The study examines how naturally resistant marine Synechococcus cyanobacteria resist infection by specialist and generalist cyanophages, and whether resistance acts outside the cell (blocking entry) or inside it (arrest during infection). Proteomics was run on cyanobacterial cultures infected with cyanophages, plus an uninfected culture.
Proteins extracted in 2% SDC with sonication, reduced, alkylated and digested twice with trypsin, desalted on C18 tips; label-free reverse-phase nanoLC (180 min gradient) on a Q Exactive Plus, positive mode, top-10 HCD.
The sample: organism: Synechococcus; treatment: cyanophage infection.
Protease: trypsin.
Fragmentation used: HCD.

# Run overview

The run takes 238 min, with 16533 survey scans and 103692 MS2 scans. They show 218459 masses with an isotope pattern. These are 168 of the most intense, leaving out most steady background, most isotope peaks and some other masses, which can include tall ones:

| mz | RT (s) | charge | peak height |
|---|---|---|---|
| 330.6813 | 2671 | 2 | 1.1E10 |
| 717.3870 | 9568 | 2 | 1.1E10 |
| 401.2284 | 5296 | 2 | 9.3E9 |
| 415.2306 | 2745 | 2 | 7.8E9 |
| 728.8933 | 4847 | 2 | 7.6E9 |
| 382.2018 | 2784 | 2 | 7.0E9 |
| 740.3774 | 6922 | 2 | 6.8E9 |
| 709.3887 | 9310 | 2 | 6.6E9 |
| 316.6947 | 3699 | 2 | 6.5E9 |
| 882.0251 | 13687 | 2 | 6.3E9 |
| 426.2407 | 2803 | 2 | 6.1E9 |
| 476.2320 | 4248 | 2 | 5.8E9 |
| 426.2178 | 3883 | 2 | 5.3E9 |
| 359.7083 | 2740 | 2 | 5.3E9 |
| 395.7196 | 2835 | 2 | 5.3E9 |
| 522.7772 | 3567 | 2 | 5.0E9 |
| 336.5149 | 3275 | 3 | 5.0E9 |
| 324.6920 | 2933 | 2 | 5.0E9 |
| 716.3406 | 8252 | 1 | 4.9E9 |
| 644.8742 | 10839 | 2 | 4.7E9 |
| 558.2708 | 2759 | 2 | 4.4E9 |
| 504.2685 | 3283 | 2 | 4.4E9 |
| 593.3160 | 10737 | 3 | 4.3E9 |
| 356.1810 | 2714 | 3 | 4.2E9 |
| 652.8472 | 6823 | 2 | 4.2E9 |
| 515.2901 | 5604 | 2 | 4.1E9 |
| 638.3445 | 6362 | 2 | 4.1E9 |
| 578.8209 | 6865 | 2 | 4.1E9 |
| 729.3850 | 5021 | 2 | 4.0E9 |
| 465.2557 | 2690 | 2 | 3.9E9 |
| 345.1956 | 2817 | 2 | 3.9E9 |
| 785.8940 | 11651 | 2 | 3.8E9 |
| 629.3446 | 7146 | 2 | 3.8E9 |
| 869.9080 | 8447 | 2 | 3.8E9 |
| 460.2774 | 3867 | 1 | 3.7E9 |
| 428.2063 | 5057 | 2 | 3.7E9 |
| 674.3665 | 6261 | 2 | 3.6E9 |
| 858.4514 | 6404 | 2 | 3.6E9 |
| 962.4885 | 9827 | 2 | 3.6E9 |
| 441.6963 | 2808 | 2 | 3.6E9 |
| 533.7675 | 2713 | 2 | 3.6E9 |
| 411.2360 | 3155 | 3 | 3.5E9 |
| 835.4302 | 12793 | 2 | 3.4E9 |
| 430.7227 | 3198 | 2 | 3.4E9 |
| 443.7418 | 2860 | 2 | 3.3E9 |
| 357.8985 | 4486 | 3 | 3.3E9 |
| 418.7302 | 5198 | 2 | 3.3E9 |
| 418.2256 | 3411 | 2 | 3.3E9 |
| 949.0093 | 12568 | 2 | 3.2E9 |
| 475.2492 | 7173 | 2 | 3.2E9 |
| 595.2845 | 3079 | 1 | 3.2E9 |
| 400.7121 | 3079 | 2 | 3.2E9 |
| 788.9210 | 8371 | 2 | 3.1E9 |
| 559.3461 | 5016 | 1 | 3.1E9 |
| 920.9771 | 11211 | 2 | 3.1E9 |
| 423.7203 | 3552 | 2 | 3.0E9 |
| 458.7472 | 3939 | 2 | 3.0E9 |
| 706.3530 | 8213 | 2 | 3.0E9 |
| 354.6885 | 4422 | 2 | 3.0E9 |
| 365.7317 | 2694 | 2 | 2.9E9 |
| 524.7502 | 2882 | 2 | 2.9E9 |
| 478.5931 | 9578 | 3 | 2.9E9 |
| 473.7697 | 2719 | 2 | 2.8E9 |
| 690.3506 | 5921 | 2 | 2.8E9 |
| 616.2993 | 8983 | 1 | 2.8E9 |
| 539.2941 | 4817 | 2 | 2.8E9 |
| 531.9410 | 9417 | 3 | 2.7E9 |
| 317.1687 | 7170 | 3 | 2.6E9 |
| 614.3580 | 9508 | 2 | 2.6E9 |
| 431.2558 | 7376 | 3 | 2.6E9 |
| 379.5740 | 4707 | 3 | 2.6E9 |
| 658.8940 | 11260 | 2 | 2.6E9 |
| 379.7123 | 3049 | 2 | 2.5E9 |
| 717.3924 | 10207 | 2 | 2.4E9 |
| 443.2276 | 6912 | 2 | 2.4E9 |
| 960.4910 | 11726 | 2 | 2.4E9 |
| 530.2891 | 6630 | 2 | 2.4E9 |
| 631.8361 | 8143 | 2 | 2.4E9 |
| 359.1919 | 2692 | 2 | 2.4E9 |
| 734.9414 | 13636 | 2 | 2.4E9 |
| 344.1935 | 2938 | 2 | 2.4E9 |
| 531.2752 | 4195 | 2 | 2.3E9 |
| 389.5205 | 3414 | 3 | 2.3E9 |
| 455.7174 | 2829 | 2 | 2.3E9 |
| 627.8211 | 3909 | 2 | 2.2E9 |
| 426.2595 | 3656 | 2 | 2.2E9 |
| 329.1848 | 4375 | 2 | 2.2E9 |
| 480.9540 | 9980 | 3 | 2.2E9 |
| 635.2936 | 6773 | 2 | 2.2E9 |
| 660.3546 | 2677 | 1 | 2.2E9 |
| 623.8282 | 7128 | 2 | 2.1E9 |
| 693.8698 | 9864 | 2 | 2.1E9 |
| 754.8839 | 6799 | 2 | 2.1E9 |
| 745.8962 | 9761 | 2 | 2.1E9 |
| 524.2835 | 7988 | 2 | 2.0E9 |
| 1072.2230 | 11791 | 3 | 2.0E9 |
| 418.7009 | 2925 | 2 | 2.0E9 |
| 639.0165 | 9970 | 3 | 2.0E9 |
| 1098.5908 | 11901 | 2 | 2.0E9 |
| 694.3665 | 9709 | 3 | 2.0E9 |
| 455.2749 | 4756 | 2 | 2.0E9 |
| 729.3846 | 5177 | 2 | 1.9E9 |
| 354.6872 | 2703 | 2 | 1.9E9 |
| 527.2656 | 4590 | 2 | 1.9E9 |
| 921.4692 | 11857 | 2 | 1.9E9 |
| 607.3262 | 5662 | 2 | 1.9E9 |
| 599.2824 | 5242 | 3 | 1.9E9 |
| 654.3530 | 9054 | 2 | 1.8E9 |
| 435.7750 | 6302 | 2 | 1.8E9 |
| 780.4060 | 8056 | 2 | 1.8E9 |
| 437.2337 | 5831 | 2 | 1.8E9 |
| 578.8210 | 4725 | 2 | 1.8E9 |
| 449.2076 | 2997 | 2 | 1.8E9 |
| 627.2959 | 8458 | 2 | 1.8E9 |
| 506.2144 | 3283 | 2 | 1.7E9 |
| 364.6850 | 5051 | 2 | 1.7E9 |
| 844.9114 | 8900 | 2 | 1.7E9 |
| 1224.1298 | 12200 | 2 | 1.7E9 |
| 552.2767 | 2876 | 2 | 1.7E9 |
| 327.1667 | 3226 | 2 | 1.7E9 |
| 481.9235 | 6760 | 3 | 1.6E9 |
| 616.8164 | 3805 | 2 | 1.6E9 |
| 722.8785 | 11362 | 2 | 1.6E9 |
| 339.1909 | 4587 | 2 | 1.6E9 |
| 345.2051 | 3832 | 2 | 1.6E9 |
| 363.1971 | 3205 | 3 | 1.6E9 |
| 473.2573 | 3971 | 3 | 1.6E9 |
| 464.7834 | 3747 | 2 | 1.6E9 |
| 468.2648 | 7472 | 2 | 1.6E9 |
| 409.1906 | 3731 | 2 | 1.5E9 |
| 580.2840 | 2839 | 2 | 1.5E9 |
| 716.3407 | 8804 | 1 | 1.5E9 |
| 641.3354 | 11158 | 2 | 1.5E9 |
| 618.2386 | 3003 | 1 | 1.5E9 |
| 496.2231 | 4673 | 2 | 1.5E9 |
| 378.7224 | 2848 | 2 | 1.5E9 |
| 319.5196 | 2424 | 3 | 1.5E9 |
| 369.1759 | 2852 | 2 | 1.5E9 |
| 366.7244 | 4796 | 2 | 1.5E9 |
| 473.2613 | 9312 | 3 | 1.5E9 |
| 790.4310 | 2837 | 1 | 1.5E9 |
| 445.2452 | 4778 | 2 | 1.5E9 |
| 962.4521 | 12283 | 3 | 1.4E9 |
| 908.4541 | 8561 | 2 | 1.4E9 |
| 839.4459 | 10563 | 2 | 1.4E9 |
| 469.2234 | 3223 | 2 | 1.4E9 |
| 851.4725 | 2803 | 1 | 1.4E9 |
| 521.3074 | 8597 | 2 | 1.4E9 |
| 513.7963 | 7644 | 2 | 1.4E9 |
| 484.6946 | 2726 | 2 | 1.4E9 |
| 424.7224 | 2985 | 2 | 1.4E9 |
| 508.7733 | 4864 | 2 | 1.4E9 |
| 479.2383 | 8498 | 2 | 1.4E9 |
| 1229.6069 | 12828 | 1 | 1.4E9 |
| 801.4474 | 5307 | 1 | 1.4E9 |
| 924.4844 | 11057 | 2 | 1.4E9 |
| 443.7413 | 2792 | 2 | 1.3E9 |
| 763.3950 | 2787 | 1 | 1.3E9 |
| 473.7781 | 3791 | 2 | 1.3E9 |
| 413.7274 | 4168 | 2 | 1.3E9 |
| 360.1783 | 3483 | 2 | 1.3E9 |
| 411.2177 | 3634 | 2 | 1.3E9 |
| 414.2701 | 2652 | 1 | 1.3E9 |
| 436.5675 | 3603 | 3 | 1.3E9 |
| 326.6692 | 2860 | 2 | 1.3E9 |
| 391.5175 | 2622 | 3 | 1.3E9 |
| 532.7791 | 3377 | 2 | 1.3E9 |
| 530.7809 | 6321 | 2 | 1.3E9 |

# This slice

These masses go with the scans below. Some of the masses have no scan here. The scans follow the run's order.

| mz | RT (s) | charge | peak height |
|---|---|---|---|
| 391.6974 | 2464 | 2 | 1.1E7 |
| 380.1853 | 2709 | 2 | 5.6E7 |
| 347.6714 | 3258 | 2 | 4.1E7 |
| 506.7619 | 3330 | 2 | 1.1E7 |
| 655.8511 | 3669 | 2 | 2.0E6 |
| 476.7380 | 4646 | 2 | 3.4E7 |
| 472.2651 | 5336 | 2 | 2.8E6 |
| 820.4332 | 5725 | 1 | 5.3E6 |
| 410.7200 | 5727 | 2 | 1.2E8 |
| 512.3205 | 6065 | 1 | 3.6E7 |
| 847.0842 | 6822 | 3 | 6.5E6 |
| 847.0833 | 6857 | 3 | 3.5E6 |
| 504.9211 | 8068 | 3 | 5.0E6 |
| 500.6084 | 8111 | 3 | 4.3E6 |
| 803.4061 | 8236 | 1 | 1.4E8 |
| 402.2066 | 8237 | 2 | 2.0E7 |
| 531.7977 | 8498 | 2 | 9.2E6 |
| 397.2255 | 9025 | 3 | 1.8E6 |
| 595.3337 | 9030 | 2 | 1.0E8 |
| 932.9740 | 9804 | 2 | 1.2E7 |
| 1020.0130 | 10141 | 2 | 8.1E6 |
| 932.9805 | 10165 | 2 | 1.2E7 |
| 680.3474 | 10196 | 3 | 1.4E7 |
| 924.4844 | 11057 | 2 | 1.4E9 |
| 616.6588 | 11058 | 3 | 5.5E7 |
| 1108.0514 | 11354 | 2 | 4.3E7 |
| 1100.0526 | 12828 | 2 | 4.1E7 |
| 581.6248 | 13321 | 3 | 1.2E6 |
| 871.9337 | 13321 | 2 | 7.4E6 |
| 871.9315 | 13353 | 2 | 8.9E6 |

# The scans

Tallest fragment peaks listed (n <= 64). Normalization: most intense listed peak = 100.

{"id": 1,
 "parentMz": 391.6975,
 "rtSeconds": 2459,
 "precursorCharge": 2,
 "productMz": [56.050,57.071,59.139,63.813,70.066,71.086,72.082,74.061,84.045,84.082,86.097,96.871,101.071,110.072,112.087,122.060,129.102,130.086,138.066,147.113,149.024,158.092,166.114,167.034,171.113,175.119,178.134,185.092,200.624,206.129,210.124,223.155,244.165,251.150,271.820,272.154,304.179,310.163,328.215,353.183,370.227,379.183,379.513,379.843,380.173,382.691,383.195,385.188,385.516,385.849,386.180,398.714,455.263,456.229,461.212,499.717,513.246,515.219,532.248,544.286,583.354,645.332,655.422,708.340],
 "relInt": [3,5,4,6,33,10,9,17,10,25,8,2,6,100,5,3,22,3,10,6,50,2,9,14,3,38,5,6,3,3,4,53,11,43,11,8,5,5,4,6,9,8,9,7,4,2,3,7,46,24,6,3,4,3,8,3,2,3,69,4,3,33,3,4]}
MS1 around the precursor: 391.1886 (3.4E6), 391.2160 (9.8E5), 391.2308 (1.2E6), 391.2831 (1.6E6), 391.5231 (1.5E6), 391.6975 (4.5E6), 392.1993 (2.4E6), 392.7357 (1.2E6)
Match: HLAGNDR - highly likely
Fragment annotation:
86.097,immonium L/I
110.072,immonium H
112.087,immonium R-NH3
158.092,y1-NH3
175.119,y1
223.155,a2
251.150,b2
304.179,b3-H2O
382.691,precursor-H2O 2+
386.180,y3-H2O
461.212,y4
515.219,y5-NH3
532.248,y5
645.332,y6

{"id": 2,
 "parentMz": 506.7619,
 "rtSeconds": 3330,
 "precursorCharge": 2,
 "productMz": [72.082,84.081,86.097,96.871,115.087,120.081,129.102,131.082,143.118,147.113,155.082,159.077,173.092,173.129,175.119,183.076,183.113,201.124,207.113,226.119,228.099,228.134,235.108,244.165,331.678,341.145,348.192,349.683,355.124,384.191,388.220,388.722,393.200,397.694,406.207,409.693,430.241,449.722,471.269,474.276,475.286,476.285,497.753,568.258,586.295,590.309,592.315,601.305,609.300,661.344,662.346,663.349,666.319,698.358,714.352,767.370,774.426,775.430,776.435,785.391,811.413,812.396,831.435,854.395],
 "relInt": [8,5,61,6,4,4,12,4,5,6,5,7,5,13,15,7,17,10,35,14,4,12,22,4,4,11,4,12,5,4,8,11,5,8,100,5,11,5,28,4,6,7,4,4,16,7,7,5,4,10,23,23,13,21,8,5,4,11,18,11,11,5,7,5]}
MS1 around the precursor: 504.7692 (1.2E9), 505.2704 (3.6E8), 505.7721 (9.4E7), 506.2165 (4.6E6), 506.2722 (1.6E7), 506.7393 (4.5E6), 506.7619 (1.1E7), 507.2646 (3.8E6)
Match: LNSPGNPTGR - almost certain
Fragment annotation:
86.097,immonium L/I
175.119,y1
228.134,b2
349.683,y7 2+
384.191,y8-H2O 2+
393.200,y8 2+
430.241,y4
497.753,precursor-H2O 2+
601.305,y6
698.358,y7
785.391,y8

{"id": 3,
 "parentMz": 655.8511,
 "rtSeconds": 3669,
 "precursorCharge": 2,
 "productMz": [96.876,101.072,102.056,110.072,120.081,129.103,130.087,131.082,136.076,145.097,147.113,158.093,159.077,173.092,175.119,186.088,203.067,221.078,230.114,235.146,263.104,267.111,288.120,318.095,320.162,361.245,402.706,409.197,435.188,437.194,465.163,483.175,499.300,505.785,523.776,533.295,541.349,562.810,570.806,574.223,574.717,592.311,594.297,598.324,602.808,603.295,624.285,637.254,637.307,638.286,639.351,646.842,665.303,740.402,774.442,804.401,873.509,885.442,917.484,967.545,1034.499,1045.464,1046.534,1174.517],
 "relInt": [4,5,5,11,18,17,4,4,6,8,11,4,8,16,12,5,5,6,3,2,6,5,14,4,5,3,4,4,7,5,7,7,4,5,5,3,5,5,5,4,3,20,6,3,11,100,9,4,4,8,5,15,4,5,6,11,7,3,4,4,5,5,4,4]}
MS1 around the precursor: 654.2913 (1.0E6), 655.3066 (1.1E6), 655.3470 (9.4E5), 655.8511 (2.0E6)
Match: NANHVEVGQTLK with an M+1 precursor - highly likely
Fragment annotation:
101.072,immonium Q
102.056,immonium E
110.072,immonium H
129.103,y1-H2O
130.087,y1-NH3
147.113,y1
158.093,a2
186.088,b2
361.245,y3
409.197,a4
437.194,b4
505.785,y9 2+
562.810,y10 2+
598.324,y11 2+
637.307,a6
646.842,precursor-NH3 2+
665.303,b6
774.442,y7
873.509,y8

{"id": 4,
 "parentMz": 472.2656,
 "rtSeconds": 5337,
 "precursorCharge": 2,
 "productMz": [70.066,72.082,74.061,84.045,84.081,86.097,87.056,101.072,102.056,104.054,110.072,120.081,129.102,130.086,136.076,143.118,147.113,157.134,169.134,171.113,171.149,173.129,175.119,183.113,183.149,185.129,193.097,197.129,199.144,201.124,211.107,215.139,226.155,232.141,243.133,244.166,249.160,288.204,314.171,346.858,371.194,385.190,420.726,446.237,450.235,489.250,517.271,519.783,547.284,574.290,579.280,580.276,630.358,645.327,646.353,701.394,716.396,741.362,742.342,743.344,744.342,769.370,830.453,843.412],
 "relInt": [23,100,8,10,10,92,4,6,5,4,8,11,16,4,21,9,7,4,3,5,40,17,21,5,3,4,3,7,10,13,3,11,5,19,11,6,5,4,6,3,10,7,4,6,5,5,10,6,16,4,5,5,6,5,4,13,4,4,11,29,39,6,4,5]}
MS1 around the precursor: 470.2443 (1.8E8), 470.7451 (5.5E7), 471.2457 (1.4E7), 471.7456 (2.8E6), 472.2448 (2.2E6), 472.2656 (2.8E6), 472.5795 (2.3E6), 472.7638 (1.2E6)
Match: IEALGGEVR - almost certain
Fragment annotation:
72.082,immonium V
84.045,immonium E-H2O
86.097,immonium L/I
102.056,immonium E
175.119,y1
215.139,a2
243.133,b2
314.171,b3
371.194,EALG internal
517.271,y5
630.358,y6
701.394,y7

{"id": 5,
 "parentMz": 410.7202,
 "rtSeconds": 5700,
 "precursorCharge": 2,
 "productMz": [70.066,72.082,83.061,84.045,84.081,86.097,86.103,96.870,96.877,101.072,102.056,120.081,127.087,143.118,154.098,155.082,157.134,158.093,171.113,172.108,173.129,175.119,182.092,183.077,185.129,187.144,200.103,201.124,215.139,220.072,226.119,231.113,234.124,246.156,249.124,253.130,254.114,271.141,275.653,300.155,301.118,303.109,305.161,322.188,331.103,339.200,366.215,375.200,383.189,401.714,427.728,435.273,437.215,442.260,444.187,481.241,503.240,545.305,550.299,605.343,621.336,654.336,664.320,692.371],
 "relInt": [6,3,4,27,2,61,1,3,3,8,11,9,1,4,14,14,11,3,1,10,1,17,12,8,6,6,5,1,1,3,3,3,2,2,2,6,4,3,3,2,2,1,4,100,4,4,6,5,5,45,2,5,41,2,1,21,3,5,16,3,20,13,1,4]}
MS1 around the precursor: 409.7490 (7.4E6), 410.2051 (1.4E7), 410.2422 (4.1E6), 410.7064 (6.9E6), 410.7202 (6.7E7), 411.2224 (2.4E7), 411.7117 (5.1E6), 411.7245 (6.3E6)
Match: QAALDFR - almost certain
Fragment annotation:
84.045,immonium Q-NH3
86.097,immonium L/I
101.072,a1
120.081,immonium F
157.134,AL-CO internal
158.093,y1-NH3
172.108,a2
175.119,y1
182.092,b2-H2O
183.077,b2-NH3
185.129,AL internal
200.103,b2
253.130,b3-H2O
254.114,b3-NH3
271.141,b3
275.653,y4 2+
300.155,ALD internal
305.161,y2-NH3
322.188,y2
366.215,b4-H2O
401.714,precursor-H2O 2+
437.215,y3
481.241,b5-H2O
550.299,y4
621.336,y5
692.371,y6

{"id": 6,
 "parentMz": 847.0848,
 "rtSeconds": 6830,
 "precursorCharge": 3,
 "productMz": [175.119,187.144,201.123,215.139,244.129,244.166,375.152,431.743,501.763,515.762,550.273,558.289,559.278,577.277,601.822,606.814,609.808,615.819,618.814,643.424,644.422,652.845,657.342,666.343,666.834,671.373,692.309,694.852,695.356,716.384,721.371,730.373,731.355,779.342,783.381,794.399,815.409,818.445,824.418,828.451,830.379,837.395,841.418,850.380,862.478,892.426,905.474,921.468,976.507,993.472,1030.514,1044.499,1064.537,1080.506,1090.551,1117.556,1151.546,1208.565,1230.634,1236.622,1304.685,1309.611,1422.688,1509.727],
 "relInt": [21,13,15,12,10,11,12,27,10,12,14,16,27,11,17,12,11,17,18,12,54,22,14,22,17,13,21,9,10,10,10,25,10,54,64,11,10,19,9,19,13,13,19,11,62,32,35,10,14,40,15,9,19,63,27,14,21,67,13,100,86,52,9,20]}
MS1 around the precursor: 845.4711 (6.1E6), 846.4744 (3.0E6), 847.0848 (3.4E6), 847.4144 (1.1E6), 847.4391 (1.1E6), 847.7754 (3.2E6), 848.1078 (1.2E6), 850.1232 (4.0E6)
Match: DKGSGKEQSISITGASTLSDSEVDK - almost certain
Fragment annotation:
187.144,IT-CO internal
201.123,SI internal
215.139,IT internal
244.129,b2
515.762,b10 2+
550.273,b11-H2O 2+
559.278,b11 2+
577.277,y5
606.814,b12-H2O 2+
615.819,b12 2+
657.342,b13-H2O 2+
666.343,b13 2+
692.309,y6
694.852,b14 2+
695.356,b14 2+ isotope
721.371,b15-H2O 2+
730.373,b15 2+
779.342,y7
815.409,b17-H2O 2+
824.418,b17 2+
892.426,y8
993.472,y9
1030.514,b10
1080.506,y10
1117.556,b11
1151.546,y11
1208.565,y12
1230.634,b12
1309.611,y13
1422.688,y14
1509.727,y15

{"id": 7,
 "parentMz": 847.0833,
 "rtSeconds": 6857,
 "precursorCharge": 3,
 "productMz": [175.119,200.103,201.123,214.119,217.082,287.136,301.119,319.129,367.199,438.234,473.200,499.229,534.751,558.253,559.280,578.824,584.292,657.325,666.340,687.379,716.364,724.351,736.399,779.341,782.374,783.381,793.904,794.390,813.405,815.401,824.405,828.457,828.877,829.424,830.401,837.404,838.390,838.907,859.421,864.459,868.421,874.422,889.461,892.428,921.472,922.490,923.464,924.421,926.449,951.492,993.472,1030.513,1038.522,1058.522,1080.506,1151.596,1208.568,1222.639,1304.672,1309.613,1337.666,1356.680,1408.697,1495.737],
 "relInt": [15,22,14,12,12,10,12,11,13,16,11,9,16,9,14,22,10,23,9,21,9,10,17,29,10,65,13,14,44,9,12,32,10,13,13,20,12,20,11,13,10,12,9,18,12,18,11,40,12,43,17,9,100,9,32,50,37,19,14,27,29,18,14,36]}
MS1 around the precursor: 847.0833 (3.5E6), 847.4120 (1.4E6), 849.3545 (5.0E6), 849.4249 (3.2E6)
The same precursor as scan 6 and at about the same time. Shared peaks include scan 6's b13 2+, b17 2+, y7, y8, y9, y10, y12 and y13.
Match: DKGSGKEQSISITGASTLSDSEVDK - highly likely
Fragment annotation:
559.280,b11 2+
666.340,b13 2+
779.341,y7
815.401,b17-H2O 2+
824.405,b17 2+
830.401,b8
874.422,y8-H2O
892.428,y8
993.472,y9
1030.513,b10
1080.506,y10
1208.568,y12
1309.613,y13
Probably mixed in: AQSADALSSQANIAGYK (2+), giving b2 200.103, b3 287.136, y3 367.199, y4 438.234, b5 473.200, b7 657.325, y7 736.399, y8 864.459, y9 951.492, y10 1038.522, y12 1222.639, y13 1337.666, y15 1495.737

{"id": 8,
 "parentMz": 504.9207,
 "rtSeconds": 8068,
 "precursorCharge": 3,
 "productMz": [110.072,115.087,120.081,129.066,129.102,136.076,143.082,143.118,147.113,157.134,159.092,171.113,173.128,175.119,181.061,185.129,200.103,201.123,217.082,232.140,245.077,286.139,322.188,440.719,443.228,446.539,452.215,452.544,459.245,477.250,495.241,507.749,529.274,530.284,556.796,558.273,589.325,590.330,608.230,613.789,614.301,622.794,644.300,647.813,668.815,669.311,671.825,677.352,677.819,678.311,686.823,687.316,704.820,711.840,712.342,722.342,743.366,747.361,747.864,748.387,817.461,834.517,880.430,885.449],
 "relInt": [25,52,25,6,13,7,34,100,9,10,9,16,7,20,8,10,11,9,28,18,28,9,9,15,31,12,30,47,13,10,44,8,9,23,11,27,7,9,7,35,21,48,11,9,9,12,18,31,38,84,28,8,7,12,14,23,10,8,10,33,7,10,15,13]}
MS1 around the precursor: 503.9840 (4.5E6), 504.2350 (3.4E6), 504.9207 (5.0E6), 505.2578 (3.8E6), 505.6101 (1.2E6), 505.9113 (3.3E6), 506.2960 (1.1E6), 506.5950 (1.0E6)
Match: [Carbamidomethyl]-LDDGTHNLLGC[Carbamidomethyl]LK - more likely than not
Fragment annotation:
110.072,immonium H
129.102,y1-H2O
143.118,a1
147.113,y1
171.113,b1
286.139,b2
477.250,y4
556.796,y10 2+
590.330,y5
671.825,y12 2+
817.461,y7

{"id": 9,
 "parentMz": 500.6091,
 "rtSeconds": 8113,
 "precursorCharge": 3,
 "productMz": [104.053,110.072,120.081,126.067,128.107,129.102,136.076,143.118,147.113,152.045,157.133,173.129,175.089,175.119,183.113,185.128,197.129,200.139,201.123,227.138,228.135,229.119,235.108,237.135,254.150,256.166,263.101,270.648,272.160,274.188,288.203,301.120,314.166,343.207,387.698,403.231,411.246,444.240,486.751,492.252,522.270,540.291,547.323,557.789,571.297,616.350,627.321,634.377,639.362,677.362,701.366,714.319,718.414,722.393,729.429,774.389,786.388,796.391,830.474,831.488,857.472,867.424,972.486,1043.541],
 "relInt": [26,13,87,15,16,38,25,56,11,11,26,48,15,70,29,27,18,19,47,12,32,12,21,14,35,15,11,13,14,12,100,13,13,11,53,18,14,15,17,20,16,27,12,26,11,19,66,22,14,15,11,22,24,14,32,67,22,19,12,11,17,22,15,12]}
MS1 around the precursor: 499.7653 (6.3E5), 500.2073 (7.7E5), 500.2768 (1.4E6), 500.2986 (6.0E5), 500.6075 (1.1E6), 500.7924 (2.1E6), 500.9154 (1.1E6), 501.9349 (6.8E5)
Match: VTALAASVM[Oxidation]DLHVR with an M+1 precursor - almost certain
Fragment annotation:
104.053,immonium M
110.072,immonium H
173.129,a2
175.119,y1
183.113,b2-H2O
201.123,b2
254.150,b3-H2O
256.166,ALA internal
272.160,b3
274.188,y2
411.246,y3
486.751,y8 2+
522.270,y9 2+
557.789,y10 2+
639.362,y5
722.393,y6-CH4SO
786.388,y6
972.486,y8
1043.541,y9

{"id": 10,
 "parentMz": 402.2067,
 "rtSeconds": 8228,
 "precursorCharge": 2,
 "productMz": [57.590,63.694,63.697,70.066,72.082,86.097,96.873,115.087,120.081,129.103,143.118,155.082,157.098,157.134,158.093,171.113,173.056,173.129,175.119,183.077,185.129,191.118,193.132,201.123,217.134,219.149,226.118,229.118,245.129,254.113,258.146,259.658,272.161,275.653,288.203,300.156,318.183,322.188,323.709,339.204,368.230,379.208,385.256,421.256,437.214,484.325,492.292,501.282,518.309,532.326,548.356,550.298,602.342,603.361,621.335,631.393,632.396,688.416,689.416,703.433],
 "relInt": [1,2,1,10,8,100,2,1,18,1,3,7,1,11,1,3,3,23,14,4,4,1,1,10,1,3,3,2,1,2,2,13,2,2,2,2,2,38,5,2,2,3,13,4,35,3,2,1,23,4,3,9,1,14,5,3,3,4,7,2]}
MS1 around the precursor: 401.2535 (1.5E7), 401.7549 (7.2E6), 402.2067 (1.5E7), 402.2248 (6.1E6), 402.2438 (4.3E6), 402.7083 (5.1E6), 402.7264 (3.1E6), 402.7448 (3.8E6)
Compared with scan 5, the neutral mass is about 17.03 Da lighter. The peaks in common include that scan's y1, y2, y3, y4, y4 2+ and y5. Moved by the same mass: that scan's b2 to 183.077, b3 to 254.113.
Match: [Gln->pyro-Glu]-QAALDFR - almost certain
Fragment annotation:
86.097,immonium L/I
120.081,immonium F
155.082,a2
157.134,AL-CO internal
158.093,y1-NH3
175.119,y1
183.077,b2
185.129,AL internal
201.123,LD-CO internal
226.118,a3
229.118,LD internal
254.113,b3
275.653,y4 2+
300.156,ALD internal
322.188,y2
437.214,y3
550.298,y4
621.335,y5
Probably mixed in: LGFVPLR (2+), giving b2 171.113, y2 288.203, b3 318.183, y3 385.256, y4 484.325, y5 631.393, y6 688.416

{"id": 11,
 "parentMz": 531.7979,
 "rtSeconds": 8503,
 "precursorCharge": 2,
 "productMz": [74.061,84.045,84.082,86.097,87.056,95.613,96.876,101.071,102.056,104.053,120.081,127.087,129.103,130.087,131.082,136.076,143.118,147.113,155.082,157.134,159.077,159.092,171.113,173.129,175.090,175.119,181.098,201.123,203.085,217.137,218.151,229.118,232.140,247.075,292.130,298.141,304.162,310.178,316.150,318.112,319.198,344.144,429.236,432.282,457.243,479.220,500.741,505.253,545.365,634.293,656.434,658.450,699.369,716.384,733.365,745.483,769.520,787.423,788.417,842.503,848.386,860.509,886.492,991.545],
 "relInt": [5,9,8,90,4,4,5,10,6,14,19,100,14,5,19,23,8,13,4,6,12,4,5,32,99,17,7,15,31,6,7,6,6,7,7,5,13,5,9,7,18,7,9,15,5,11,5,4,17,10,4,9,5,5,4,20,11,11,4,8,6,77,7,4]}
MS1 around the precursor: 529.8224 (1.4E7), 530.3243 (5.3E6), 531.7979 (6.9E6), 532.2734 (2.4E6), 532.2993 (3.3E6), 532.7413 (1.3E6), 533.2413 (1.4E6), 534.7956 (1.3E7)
Match: AMDSLLLTAK - almost certain
Fragment annotation:
74.061,immonium T
84.082,immonium K-NH3
86.097,immonium L/I
104.053,immonium M
129.103,y1-H2O
130.087,y1-NH3
147.113,y1
175.090,a2
201.123,y2-NH3
203.085,b2
218.151,y2
247.075,MD internal
298.141,DSL-H2O internal
316.150,DSL internal
318.112,b3
319.198,y3
429.236,DSLL internal
432.282,y4
545.365,y5
658.450,y6
745.483,y7
842.503,y8-H2O
860.509,y8
991.545,y9

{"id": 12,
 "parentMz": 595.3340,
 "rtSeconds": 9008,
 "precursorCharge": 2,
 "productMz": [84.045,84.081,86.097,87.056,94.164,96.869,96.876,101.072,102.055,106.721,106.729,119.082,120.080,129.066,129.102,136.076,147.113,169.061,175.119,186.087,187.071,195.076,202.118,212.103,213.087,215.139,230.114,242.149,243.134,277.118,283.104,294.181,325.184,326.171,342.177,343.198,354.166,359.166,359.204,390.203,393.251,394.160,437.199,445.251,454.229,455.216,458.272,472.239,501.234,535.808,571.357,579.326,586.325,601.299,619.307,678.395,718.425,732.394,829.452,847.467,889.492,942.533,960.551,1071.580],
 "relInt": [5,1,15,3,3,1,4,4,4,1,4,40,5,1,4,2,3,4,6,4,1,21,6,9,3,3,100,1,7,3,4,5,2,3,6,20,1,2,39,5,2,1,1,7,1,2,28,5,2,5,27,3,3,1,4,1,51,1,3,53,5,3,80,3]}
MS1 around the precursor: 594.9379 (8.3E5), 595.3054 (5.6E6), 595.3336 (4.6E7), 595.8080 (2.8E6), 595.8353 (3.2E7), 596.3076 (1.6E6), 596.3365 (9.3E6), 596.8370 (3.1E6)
Match: TQLEFIVPSR - almost certain
Fragment annotation:
84.045,immonium E-H2O
86.097,immonium L/I
101.072,immonium Q
102.055,immonium E
120.080,immonium F
175.119,y1
202.118,a2
212.103,b2-H2O
213.087,b2-NH3
215.139,LE-CO internal
230.114,b2
242.149,QL internal
243.134,LE internal
277.118,EF internal
325.184,b3-H2O
326.171,b3-NH3
342.177,y3-NH3
343.198,b3
359.204,y3
390.203,LEF internal
454.229,b4-H2O
455.216,b4-NH3
458.272,y4
472.239,b4
535.808,y9-H2O 2+
571.357,y5
586.325,precursor-H2O 2+
601.299,b5-H2O
619.307,b5
718.425,y6
732.394,b6
829.452,y7-H2O
847.467,y7
942.533,y8-H2O
960.551,y8
1071.580,y9-NH3

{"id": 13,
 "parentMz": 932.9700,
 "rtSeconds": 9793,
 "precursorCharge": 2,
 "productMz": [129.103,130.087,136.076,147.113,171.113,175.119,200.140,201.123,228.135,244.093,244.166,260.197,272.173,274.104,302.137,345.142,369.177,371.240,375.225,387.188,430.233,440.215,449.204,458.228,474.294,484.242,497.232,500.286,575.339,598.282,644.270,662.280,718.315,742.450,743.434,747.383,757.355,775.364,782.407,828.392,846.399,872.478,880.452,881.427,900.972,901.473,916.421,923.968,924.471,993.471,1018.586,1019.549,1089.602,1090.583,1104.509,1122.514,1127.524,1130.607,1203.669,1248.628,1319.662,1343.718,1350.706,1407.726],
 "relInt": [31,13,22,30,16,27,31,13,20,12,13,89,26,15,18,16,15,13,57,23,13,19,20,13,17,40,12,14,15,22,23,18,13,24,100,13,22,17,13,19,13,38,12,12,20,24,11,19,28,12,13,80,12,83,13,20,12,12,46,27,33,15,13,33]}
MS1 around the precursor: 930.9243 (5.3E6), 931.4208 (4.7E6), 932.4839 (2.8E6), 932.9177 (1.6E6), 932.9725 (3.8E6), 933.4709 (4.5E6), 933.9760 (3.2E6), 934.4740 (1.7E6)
Match: LGTDAGM[Oxidation]LAFEPATVN[Deamidated]IK - almost certain
Fragment annotation:
129.103,y1-H2O
130.087,y1-NH3
147.113,y1
171.113,b2
201.123,TV internal
244.093,DAG internal
244.166,a3
260.197,y2
274.104,GTD internal
345.142,GTDA internal
369.177,b4-H2O
375.225,y3
387.188,b4
430.233,a5
440.215,b5-H2O
458.228,b5
474.294,y4
484.242,PATVN[Deamidated] internal
497.232,b6-H2O
575.339,y5
598.282,b7-CH4SO
644.270,b7-H2O
662.280,b7
743.434,y7
757.355,b8-H2O
775.364,b8
782.407,b9-CH4SO
828.392,b9-H2O
846.399,b9
872.478,y8
900.972,precursor-CH4SO 2+
901.473,precursor-CH4SO 2+ isotope
923.968,precursor-H2O 2+
924.471,precursor-NH3 2+
993.471,b10
1019.549,y9
1090.583,y10
1104.509,b11-H2O
1122.514,b11
1203.669,y11
1343.718,y13-CH4SO
1350.706,y12
1407.726,y13

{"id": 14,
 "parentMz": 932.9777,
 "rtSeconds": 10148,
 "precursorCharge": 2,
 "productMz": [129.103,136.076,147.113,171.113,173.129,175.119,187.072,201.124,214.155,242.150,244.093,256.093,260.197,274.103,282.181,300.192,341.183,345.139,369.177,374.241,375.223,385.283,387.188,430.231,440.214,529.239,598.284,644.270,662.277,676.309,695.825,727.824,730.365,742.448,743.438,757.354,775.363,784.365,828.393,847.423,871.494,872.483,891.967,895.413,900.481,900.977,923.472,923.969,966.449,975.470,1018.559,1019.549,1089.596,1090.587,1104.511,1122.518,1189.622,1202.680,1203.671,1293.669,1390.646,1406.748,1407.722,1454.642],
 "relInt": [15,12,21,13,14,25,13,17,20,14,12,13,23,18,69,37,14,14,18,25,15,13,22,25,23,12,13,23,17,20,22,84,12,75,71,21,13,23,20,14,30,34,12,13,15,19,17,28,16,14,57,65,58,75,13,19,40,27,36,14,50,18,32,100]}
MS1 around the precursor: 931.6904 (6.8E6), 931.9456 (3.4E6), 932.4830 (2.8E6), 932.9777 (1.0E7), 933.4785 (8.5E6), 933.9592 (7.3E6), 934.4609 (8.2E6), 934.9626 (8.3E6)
Match: LGTDAGM[Oxidation]LAFEPATVNIK with an M+1 precursor - highly likely
Fragment annotation:
129.103,y1-H2O
147.113,y1
171.113,b2
244.093,DAG internal
256.093,GTD-H2O internal
260.197,y2
274.103,GTD internal
345.139,GTDA internal
369.177,b4-H2O
374.241,y3
387.188,b4
440.214,b5-H2O
598.284,b7-CH4SO
644.270,b7-H2O
662.277,b7
742.448,y7
757.354,b8-H2O
775.363,b8
828.393,b9-H2O
847.423,y16 2+
871.494,y8
900.481,precursor-CH4SO 2+
900.977,precursor-CH4SO 2+ isotope
923.472,precursor-H2O 2+
923.969,precursor-NH3 2+
975.470,b10-H2O
1018.559,y9
1089.596,y10
1104.511,b11-H2O
1122.518,b11
1202.680,y11
1406.748,y13

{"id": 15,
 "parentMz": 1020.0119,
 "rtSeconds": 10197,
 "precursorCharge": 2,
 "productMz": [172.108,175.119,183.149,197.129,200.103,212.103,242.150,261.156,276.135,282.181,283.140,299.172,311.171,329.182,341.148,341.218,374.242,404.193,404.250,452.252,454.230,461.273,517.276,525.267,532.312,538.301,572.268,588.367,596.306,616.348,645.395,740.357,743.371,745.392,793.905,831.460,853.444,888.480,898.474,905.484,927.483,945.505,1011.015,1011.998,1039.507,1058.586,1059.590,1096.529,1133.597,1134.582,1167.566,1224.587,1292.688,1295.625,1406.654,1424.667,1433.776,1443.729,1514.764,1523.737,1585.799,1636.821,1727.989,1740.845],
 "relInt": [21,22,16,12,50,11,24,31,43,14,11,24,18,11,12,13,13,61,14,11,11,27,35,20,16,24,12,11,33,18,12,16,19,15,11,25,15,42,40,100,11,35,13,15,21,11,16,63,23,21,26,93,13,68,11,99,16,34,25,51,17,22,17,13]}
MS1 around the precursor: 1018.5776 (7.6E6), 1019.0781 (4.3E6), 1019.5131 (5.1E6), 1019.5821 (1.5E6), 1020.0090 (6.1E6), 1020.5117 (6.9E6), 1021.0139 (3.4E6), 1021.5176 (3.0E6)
Match: GGEPIAAFYLDPYSRPASK - highly likely
Fragment annotation:
282.181,PIA internal
341.148,b4
454.230,b5
525.267,b6
596.306,b7
743.371,b8
898.474,y16 2+
905.484,y8
1011.015,precursor-H2O 2+
1133.597,y10
1443.729,y12
1514.764,y13
1585.799,y14
Probably mixed in: FQQLVEAGAGGELSDYSLR (2+), giving y1 175.119, b2 276.135, b3 404.193, b4 517.276, y4 538.301, b5 616.348, y6 740.357, b6 745.392, y7 853.444, y9 1039.507, y10 1096.529, y11 1167.566, y12 1224.587, y13 1295.625, y14 1424.667, y15 1523.737, y16 1636.821

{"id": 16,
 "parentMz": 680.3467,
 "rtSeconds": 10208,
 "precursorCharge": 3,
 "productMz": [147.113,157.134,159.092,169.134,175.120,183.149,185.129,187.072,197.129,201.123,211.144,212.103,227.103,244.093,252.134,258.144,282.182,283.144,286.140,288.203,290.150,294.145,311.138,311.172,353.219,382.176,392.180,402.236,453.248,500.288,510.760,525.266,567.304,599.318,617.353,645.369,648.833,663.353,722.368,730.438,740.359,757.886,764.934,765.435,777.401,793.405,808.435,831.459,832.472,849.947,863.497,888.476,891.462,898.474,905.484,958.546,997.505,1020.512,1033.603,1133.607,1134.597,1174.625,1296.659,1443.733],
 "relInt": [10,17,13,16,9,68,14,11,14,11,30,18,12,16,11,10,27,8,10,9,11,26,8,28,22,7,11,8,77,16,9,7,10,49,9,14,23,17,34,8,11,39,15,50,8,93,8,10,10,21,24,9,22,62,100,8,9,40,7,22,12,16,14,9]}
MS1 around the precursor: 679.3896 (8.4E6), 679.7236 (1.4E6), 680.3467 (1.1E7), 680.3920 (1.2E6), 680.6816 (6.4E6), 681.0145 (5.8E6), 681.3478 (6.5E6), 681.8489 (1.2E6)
The same neutral mass as scan 15, in a different charge state and at about the same time. Recurring here: scan 15's b6, y8, y12 and y16 2+.
Match: GGEPIAAFYLDPYSRPASK - almost certain
Fragment annotation:
147.113,y1
157.134,IA-CO internal
183.149,PI-CO internal
185.129,IA internal
187.072,GE internal
211.144,PI internal
227.103,EP internal
244.093,b3
282.182,PIA internal
283.144,FY-CO internal
290.150,AAF internal
311.138,FY internal
353.219,PIAA internal
382.176,AFY internal
392.180,YLD internal
402.236,y4
453.248,y8 2+
500.288,PIAAF internal
510.760,y9 2+
525.266,b6
567.304,y10 2+
599.318,y16 3+
645.369,y6
648.833,y11 2+
663.353,PIAAFY internal
722.368,y12 2+
757.886,y13 2+
793.405,y14 2+
808.435,y7
849.947,y15 2+
898.474,y16 2+
905.484,y8
1020.512,y9
1296.659,y11
1443.733,y12

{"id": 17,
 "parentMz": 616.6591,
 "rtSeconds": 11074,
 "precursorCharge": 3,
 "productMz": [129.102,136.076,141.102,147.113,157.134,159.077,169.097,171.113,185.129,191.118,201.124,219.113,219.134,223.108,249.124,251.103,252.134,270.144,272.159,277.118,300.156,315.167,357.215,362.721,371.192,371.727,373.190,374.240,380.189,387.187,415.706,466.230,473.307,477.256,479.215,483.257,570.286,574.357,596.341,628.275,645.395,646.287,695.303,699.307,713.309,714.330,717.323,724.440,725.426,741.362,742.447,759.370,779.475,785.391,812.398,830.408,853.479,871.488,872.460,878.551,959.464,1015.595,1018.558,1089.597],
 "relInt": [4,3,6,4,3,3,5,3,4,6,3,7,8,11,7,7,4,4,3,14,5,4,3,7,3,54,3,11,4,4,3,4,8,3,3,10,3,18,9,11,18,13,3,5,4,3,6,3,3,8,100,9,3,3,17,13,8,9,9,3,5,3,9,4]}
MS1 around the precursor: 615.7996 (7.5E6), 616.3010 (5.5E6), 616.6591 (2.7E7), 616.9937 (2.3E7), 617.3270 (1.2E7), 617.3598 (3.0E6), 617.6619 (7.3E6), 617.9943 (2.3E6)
Compared with scan 13, the neutral mass is about 16.97 Da lighter. Shared peaks include scan 13's b2, b4 and y1.
Match: LGTDAGMLAFEPATVNIK - almost certain
Fragment annotation:
129.102,y1-H2O
141.102,PA-CO internal
147.113,y1
157.134,LA-CO internal
159.077,GT internal
169.097,PA internal
171.113,b2
185.129,LA internal
191.118,AF-CO internal
201.124,TV internal
219.113,AF internal
249.124,FE-CO internal
252.134,PAT-H2O internal
270.144,PAT internal
272.159,b3
277.118,FE internal
315.167,TVN internal
357.215,y3-NH3
362.721,y7-H2O 2+
371.727,y7 2+
373.190,AGML internal
374.240,y3
387.187,b4
473.307,y4
483.257,PATVN internal
574.357,y5
596.341,PATVNI internal
628.275,b7-H2O
645.395,y6
646.287,b7
724.440,y7-H2O
725.426,y7-NH3
741.362,b8-H2O
742.447,y7
759.370,b8
812.398,b9-H2O
830.408,b9
853.479,y8-H2O
871.488,y8
959.464,b10-H2O
1018.558,y9
1089.597,y10

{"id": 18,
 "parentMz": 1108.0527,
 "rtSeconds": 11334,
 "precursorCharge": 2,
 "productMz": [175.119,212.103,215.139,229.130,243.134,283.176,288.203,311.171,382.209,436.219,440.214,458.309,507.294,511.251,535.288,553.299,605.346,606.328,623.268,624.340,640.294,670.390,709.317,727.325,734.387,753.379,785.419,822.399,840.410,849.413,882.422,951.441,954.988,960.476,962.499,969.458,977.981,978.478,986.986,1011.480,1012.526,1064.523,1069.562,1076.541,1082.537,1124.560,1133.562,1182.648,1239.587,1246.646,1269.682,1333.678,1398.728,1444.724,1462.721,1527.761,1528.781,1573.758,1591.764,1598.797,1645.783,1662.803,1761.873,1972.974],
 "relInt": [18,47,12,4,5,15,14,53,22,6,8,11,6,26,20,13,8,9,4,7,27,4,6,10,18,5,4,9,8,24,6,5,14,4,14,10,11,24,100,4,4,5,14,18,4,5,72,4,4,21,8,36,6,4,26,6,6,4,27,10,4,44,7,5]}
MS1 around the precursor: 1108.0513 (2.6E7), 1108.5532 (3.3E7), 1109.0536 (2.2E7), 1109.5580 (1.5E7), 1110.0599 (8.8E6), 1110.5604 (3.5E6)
Match: EIPNVAEESLGNLDEM[Oxidation]GIIR - almost certain
Fragment annotation:
175.119,y1
212.103,PN internal
215.139,a2
243.134,b2
288.203,y2
311.171,PNV internal
382.209,PNVA internal
436.219,b4-H2O
458.309,y4
511.251,PNVAE internal
535.288,b5-H2O
553.299,b5
605.346,y5
606.328,b6-H2O
624.340,b6
640.294,PNVAEE internal
670.390,y6-CH4SO
734.387,y6
753.379,b7
785.419,y7-CH4SO
849.413,y7
882.422,b8
951.441,b9-H2O
954.988,y18-CH4SO 2+
962.499,y8
969.458,b9
977.981,y18-H2O 2+
978.478,y18-NH3 2+
986.986,y18 2+
1064.523,b10-H2O
1069.562,y10-CH4SO
1076.541,y9
1082.537,b10
1133.562,y10
1182.648,y11-CH4SO
1246.646,y11
1269.682,y12-CH4SO
1333.678,y12
1398.728,y13-CH4SO
1444.724,y13-H2O
1462.721,y13
1527.761,y14-CH4SO
1573.758,y14-H2O
1591.764,y14
1598.797,y15-CH4SO
1645.783,y15-NH3
1662.803,y15
1761.873,y16
1972.974,y18

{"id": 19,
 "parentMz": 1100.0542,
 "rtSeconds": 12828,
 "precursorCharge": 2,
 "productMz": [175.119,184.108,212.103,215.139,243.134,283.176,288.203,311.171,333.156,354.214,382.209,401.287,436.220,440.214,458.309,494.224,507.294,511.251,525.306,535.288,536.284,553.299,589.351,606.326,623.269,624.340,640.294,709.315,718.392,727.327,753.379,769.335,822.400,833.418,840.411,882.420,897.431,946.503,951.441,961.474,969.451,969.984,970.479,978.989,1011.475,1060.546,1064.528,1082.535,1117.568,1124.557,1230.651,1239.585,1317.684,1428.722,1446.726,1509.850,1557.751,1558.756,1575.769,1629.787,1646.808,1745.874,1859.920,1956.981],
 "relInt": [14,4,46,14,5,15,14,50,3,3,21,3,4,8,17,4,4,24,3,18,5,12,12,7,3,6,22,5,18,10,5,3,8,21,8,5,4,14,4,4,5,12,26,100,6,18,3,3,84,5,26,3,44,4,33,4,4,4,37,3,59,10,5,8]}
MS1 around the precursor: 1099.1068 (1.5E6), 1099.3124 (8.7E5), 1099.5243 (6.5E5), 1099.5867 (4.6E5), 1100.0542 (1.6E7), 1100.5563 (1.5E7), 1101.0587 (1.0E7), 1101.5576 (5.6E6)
Against scan 18, the neutral mass is about 16.00 Da lighter. The peaks in common include scan 18's b6, b7, b8, b9, b10, y1, y2 and y4. Shifted by that mass: that scan's y5 to 589.351, y6 to 718.392, y7 to 833.418, y8 to 946.503, y9 to 1060.546.
Match: EIPNVAEESLGNLDEMGIIR - almost certain
Fragment annotation:
175.119,y1
184.108,PN-CO internal
212.103,PN internal
215.139,a2
243.134,b2
288.203,y2
311.171,PNV internal
382.209,PNVA internal
401.287,y3
436.220,b4-H2O
458.309,y4
511.251,PNVAE internal
525.306,a5
535.288,b5-H2O
553.299,b5
589.351,y5
606.326,b6-H2O
624.340,b6
640.294,PNVAEE internal
718.392,y6
753.379,b7
833.418,y7
882.420,b8
946.503,y8
951.441,b9-H2O
969.451,b9
969.984,y18-H2O 2+
970.479,y18-NH3 2+
978.989,y18 2+
1060.546,y9
1064.528,b10-H2O
1082.535,b10
1117.568,y10
1230.651,y11
1317.684,y12
1428.722,y13-H2O
1446.726,y13
1557.751,y14-H2O
1558.756,y14-NH3
1575.769,y14
1629.787,y15-NH3
1646.808,y15
1745.874,y16
1859.920,y17
1956.981,y18

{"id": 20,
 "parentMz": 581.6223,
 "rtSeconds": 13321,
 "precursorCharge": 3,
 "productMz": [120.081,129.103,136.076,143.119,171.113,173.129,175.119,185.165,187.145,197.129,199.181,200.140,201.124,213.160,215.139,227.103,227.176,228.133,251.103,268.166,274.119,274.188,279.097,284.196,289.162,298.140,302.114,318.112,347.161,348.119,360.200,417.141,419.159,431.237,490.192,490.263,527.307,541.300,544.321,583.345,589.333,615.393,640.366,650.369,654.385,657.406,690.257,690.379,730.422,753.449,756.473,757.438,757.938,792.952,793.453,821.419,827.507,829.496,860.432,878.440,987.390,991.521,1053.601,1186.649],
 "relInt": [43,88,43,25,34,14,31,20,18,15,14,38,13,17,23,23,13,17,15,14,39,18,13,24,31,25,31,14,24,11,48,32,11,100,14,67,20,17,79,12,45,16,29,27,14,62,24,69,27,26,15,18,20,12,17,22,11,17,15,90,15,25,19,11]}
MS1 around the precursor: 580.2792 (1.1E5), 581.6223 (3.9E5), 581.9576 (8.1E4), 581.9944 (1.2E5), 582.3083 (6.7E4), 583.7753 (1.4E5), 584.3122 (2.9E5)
Match: DWDMAAPEAVLLAAGGR - almost certain
Fragment annotation:
175.119,y1
274.119,a2
284.196,AVL internal
289.162,y3
298.140,APE internal
302.114,b2
318.112,DMA internal
360.200,y4
417.141,b3
431.237,y5
527.307,y11 2+
544.321,y6
657.406,y7
690.257,b6
756.473,y8
827.507,y9
987.390,b9
1053.601,y11

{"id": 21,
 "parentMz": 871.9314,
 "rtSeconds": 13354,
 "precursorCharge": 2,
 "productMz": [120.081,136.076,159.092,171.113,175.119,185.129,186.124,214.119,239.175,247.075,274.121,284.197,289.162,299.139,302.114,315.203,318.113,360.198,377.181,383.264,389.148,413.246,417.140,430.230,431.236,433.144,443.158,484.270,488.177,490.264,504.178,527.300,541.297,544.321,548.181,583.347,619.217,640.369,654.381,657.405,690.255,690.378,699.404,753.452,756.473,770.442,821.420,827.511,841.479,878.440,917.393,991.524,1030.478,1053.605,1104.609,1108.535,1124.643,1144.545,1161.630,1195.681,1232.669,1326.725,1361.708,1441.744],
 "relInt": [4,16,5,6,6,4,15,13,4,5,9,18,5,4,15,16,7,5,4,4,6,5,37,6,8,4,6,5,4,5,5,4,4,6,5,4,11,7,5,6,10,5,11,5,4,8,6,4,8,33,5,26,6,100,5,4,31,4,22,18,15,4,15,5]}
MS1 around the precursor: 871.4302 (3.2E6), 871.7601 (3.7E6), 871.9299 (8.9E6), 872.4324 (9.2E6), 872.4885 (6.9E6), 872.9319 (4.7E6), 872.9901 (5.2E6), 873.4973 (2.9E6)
The same neutral mass as scan 20, in a different charge state. The peaks in common include that scan's y3, y4, y5, y6, y7, y8, y9 and y11.
Match: DWDMAAPEAVLLAAGGR - almost certain
Fragment annotation:
159.092,immonium W
175.119,y1
185.129,LA internal
247.075,DM internal
274.121,a2
289.162,y3
302.114,b2
318.113,DMA internal
360.198,y4
389.148,a3
417.140,b3
431.236,y5
544.321,y6
548.181,b4
619.217,b5
657.405,y7
690.255,b6
756.473,y8
827.511,y9
1053.605,y11
1124.643,y12
1195.681,y13
1326.725,y14
1441.744,y15
Probably mixed in: VALVEAGIIGMTVSEVR (2+), giving b2 171.113, b3 284.197, b4 383.264, y4 490.264, b6 583.347, b7 640.369, y6 690.378, b8 753.452, y7 821.420, y8 878.440, y9 991.524, y10 1104.609, y11 1161.630, y12 1232.669, y13 1361.708

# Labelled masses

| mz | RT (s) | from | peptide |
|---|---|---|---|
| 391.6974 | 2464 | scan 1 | HLAGNDR |
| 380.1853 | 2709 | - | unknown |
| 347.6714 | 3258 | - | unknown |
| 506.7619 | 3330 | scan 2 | LNSPGNPTGR |
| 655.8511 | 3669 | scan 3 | NANHVEVGQTLK with an M+1 precursor |
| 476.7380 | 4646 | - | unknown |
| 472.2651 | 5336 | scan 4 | IEALGGEVR |
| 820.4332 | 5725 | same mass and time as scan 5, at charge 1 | QAALDFR |
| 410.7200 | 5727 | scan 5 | QAALDFR |
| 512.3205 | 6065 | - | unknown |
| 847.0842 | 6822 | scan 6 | DKGSGKEQSISITGASTLSDSEVDK |
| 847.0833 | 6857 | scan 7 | DKGSGKEQSISITGASTLSDSEVDK |
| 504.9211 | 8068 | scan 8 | [Carbamidomethyl]-LDDGTHNLLGC[Carbamidomethyl]LK (uncertain) |
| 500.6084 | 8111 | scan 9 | VTALAASVM[Oxidation]DLHVR with an M+1 precursor |
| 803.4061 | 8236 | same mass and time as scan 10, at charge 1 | [Gln->pyro-Glu]-QAALDFR |
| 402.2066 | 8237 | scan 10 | [Gln->pyro-Glu]-QAALDFR |
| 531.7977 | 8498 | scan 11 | AMDSLLLTAK |
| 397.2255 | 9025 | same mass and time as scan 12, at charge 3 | TQLEFIVPSR |
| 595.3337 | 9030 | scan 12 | TQLEFIVPSR |
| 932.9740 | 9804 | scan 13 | LGTDAGM[Oxidation]LAFEPATVN[Deamidated]IK |
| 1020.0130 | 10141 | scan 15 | GGEPIAAFYLDPYSRPASK |
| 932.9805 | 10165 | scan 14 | LGTDAGM[Oxidation]LAFEPATVNIK with an M+1 precursor |
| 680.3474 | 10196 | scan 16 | GGEPIAAFYLDPYSRPASK |
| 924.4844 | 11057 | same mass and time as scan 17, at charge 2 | LGTDAGMLAFEPATVNIK |
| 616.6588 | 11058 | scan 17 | LGTDAGMLAFEPATVNIK |
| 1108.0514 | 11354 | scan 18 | EIPNVAEESLGNLDEM[Oxidation]GIIR |
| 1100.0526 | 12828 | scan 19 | EIPNVAEESLGNLDEMGIIR |
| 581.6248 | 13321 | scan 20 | DWDMAAPEAVLLAAGGR |
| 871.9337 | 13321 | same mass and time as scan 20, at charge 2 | DWDMAAPEAVLLAAGGR |
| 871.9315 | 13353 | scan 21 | DWDMAAPEAVLLAAGGR |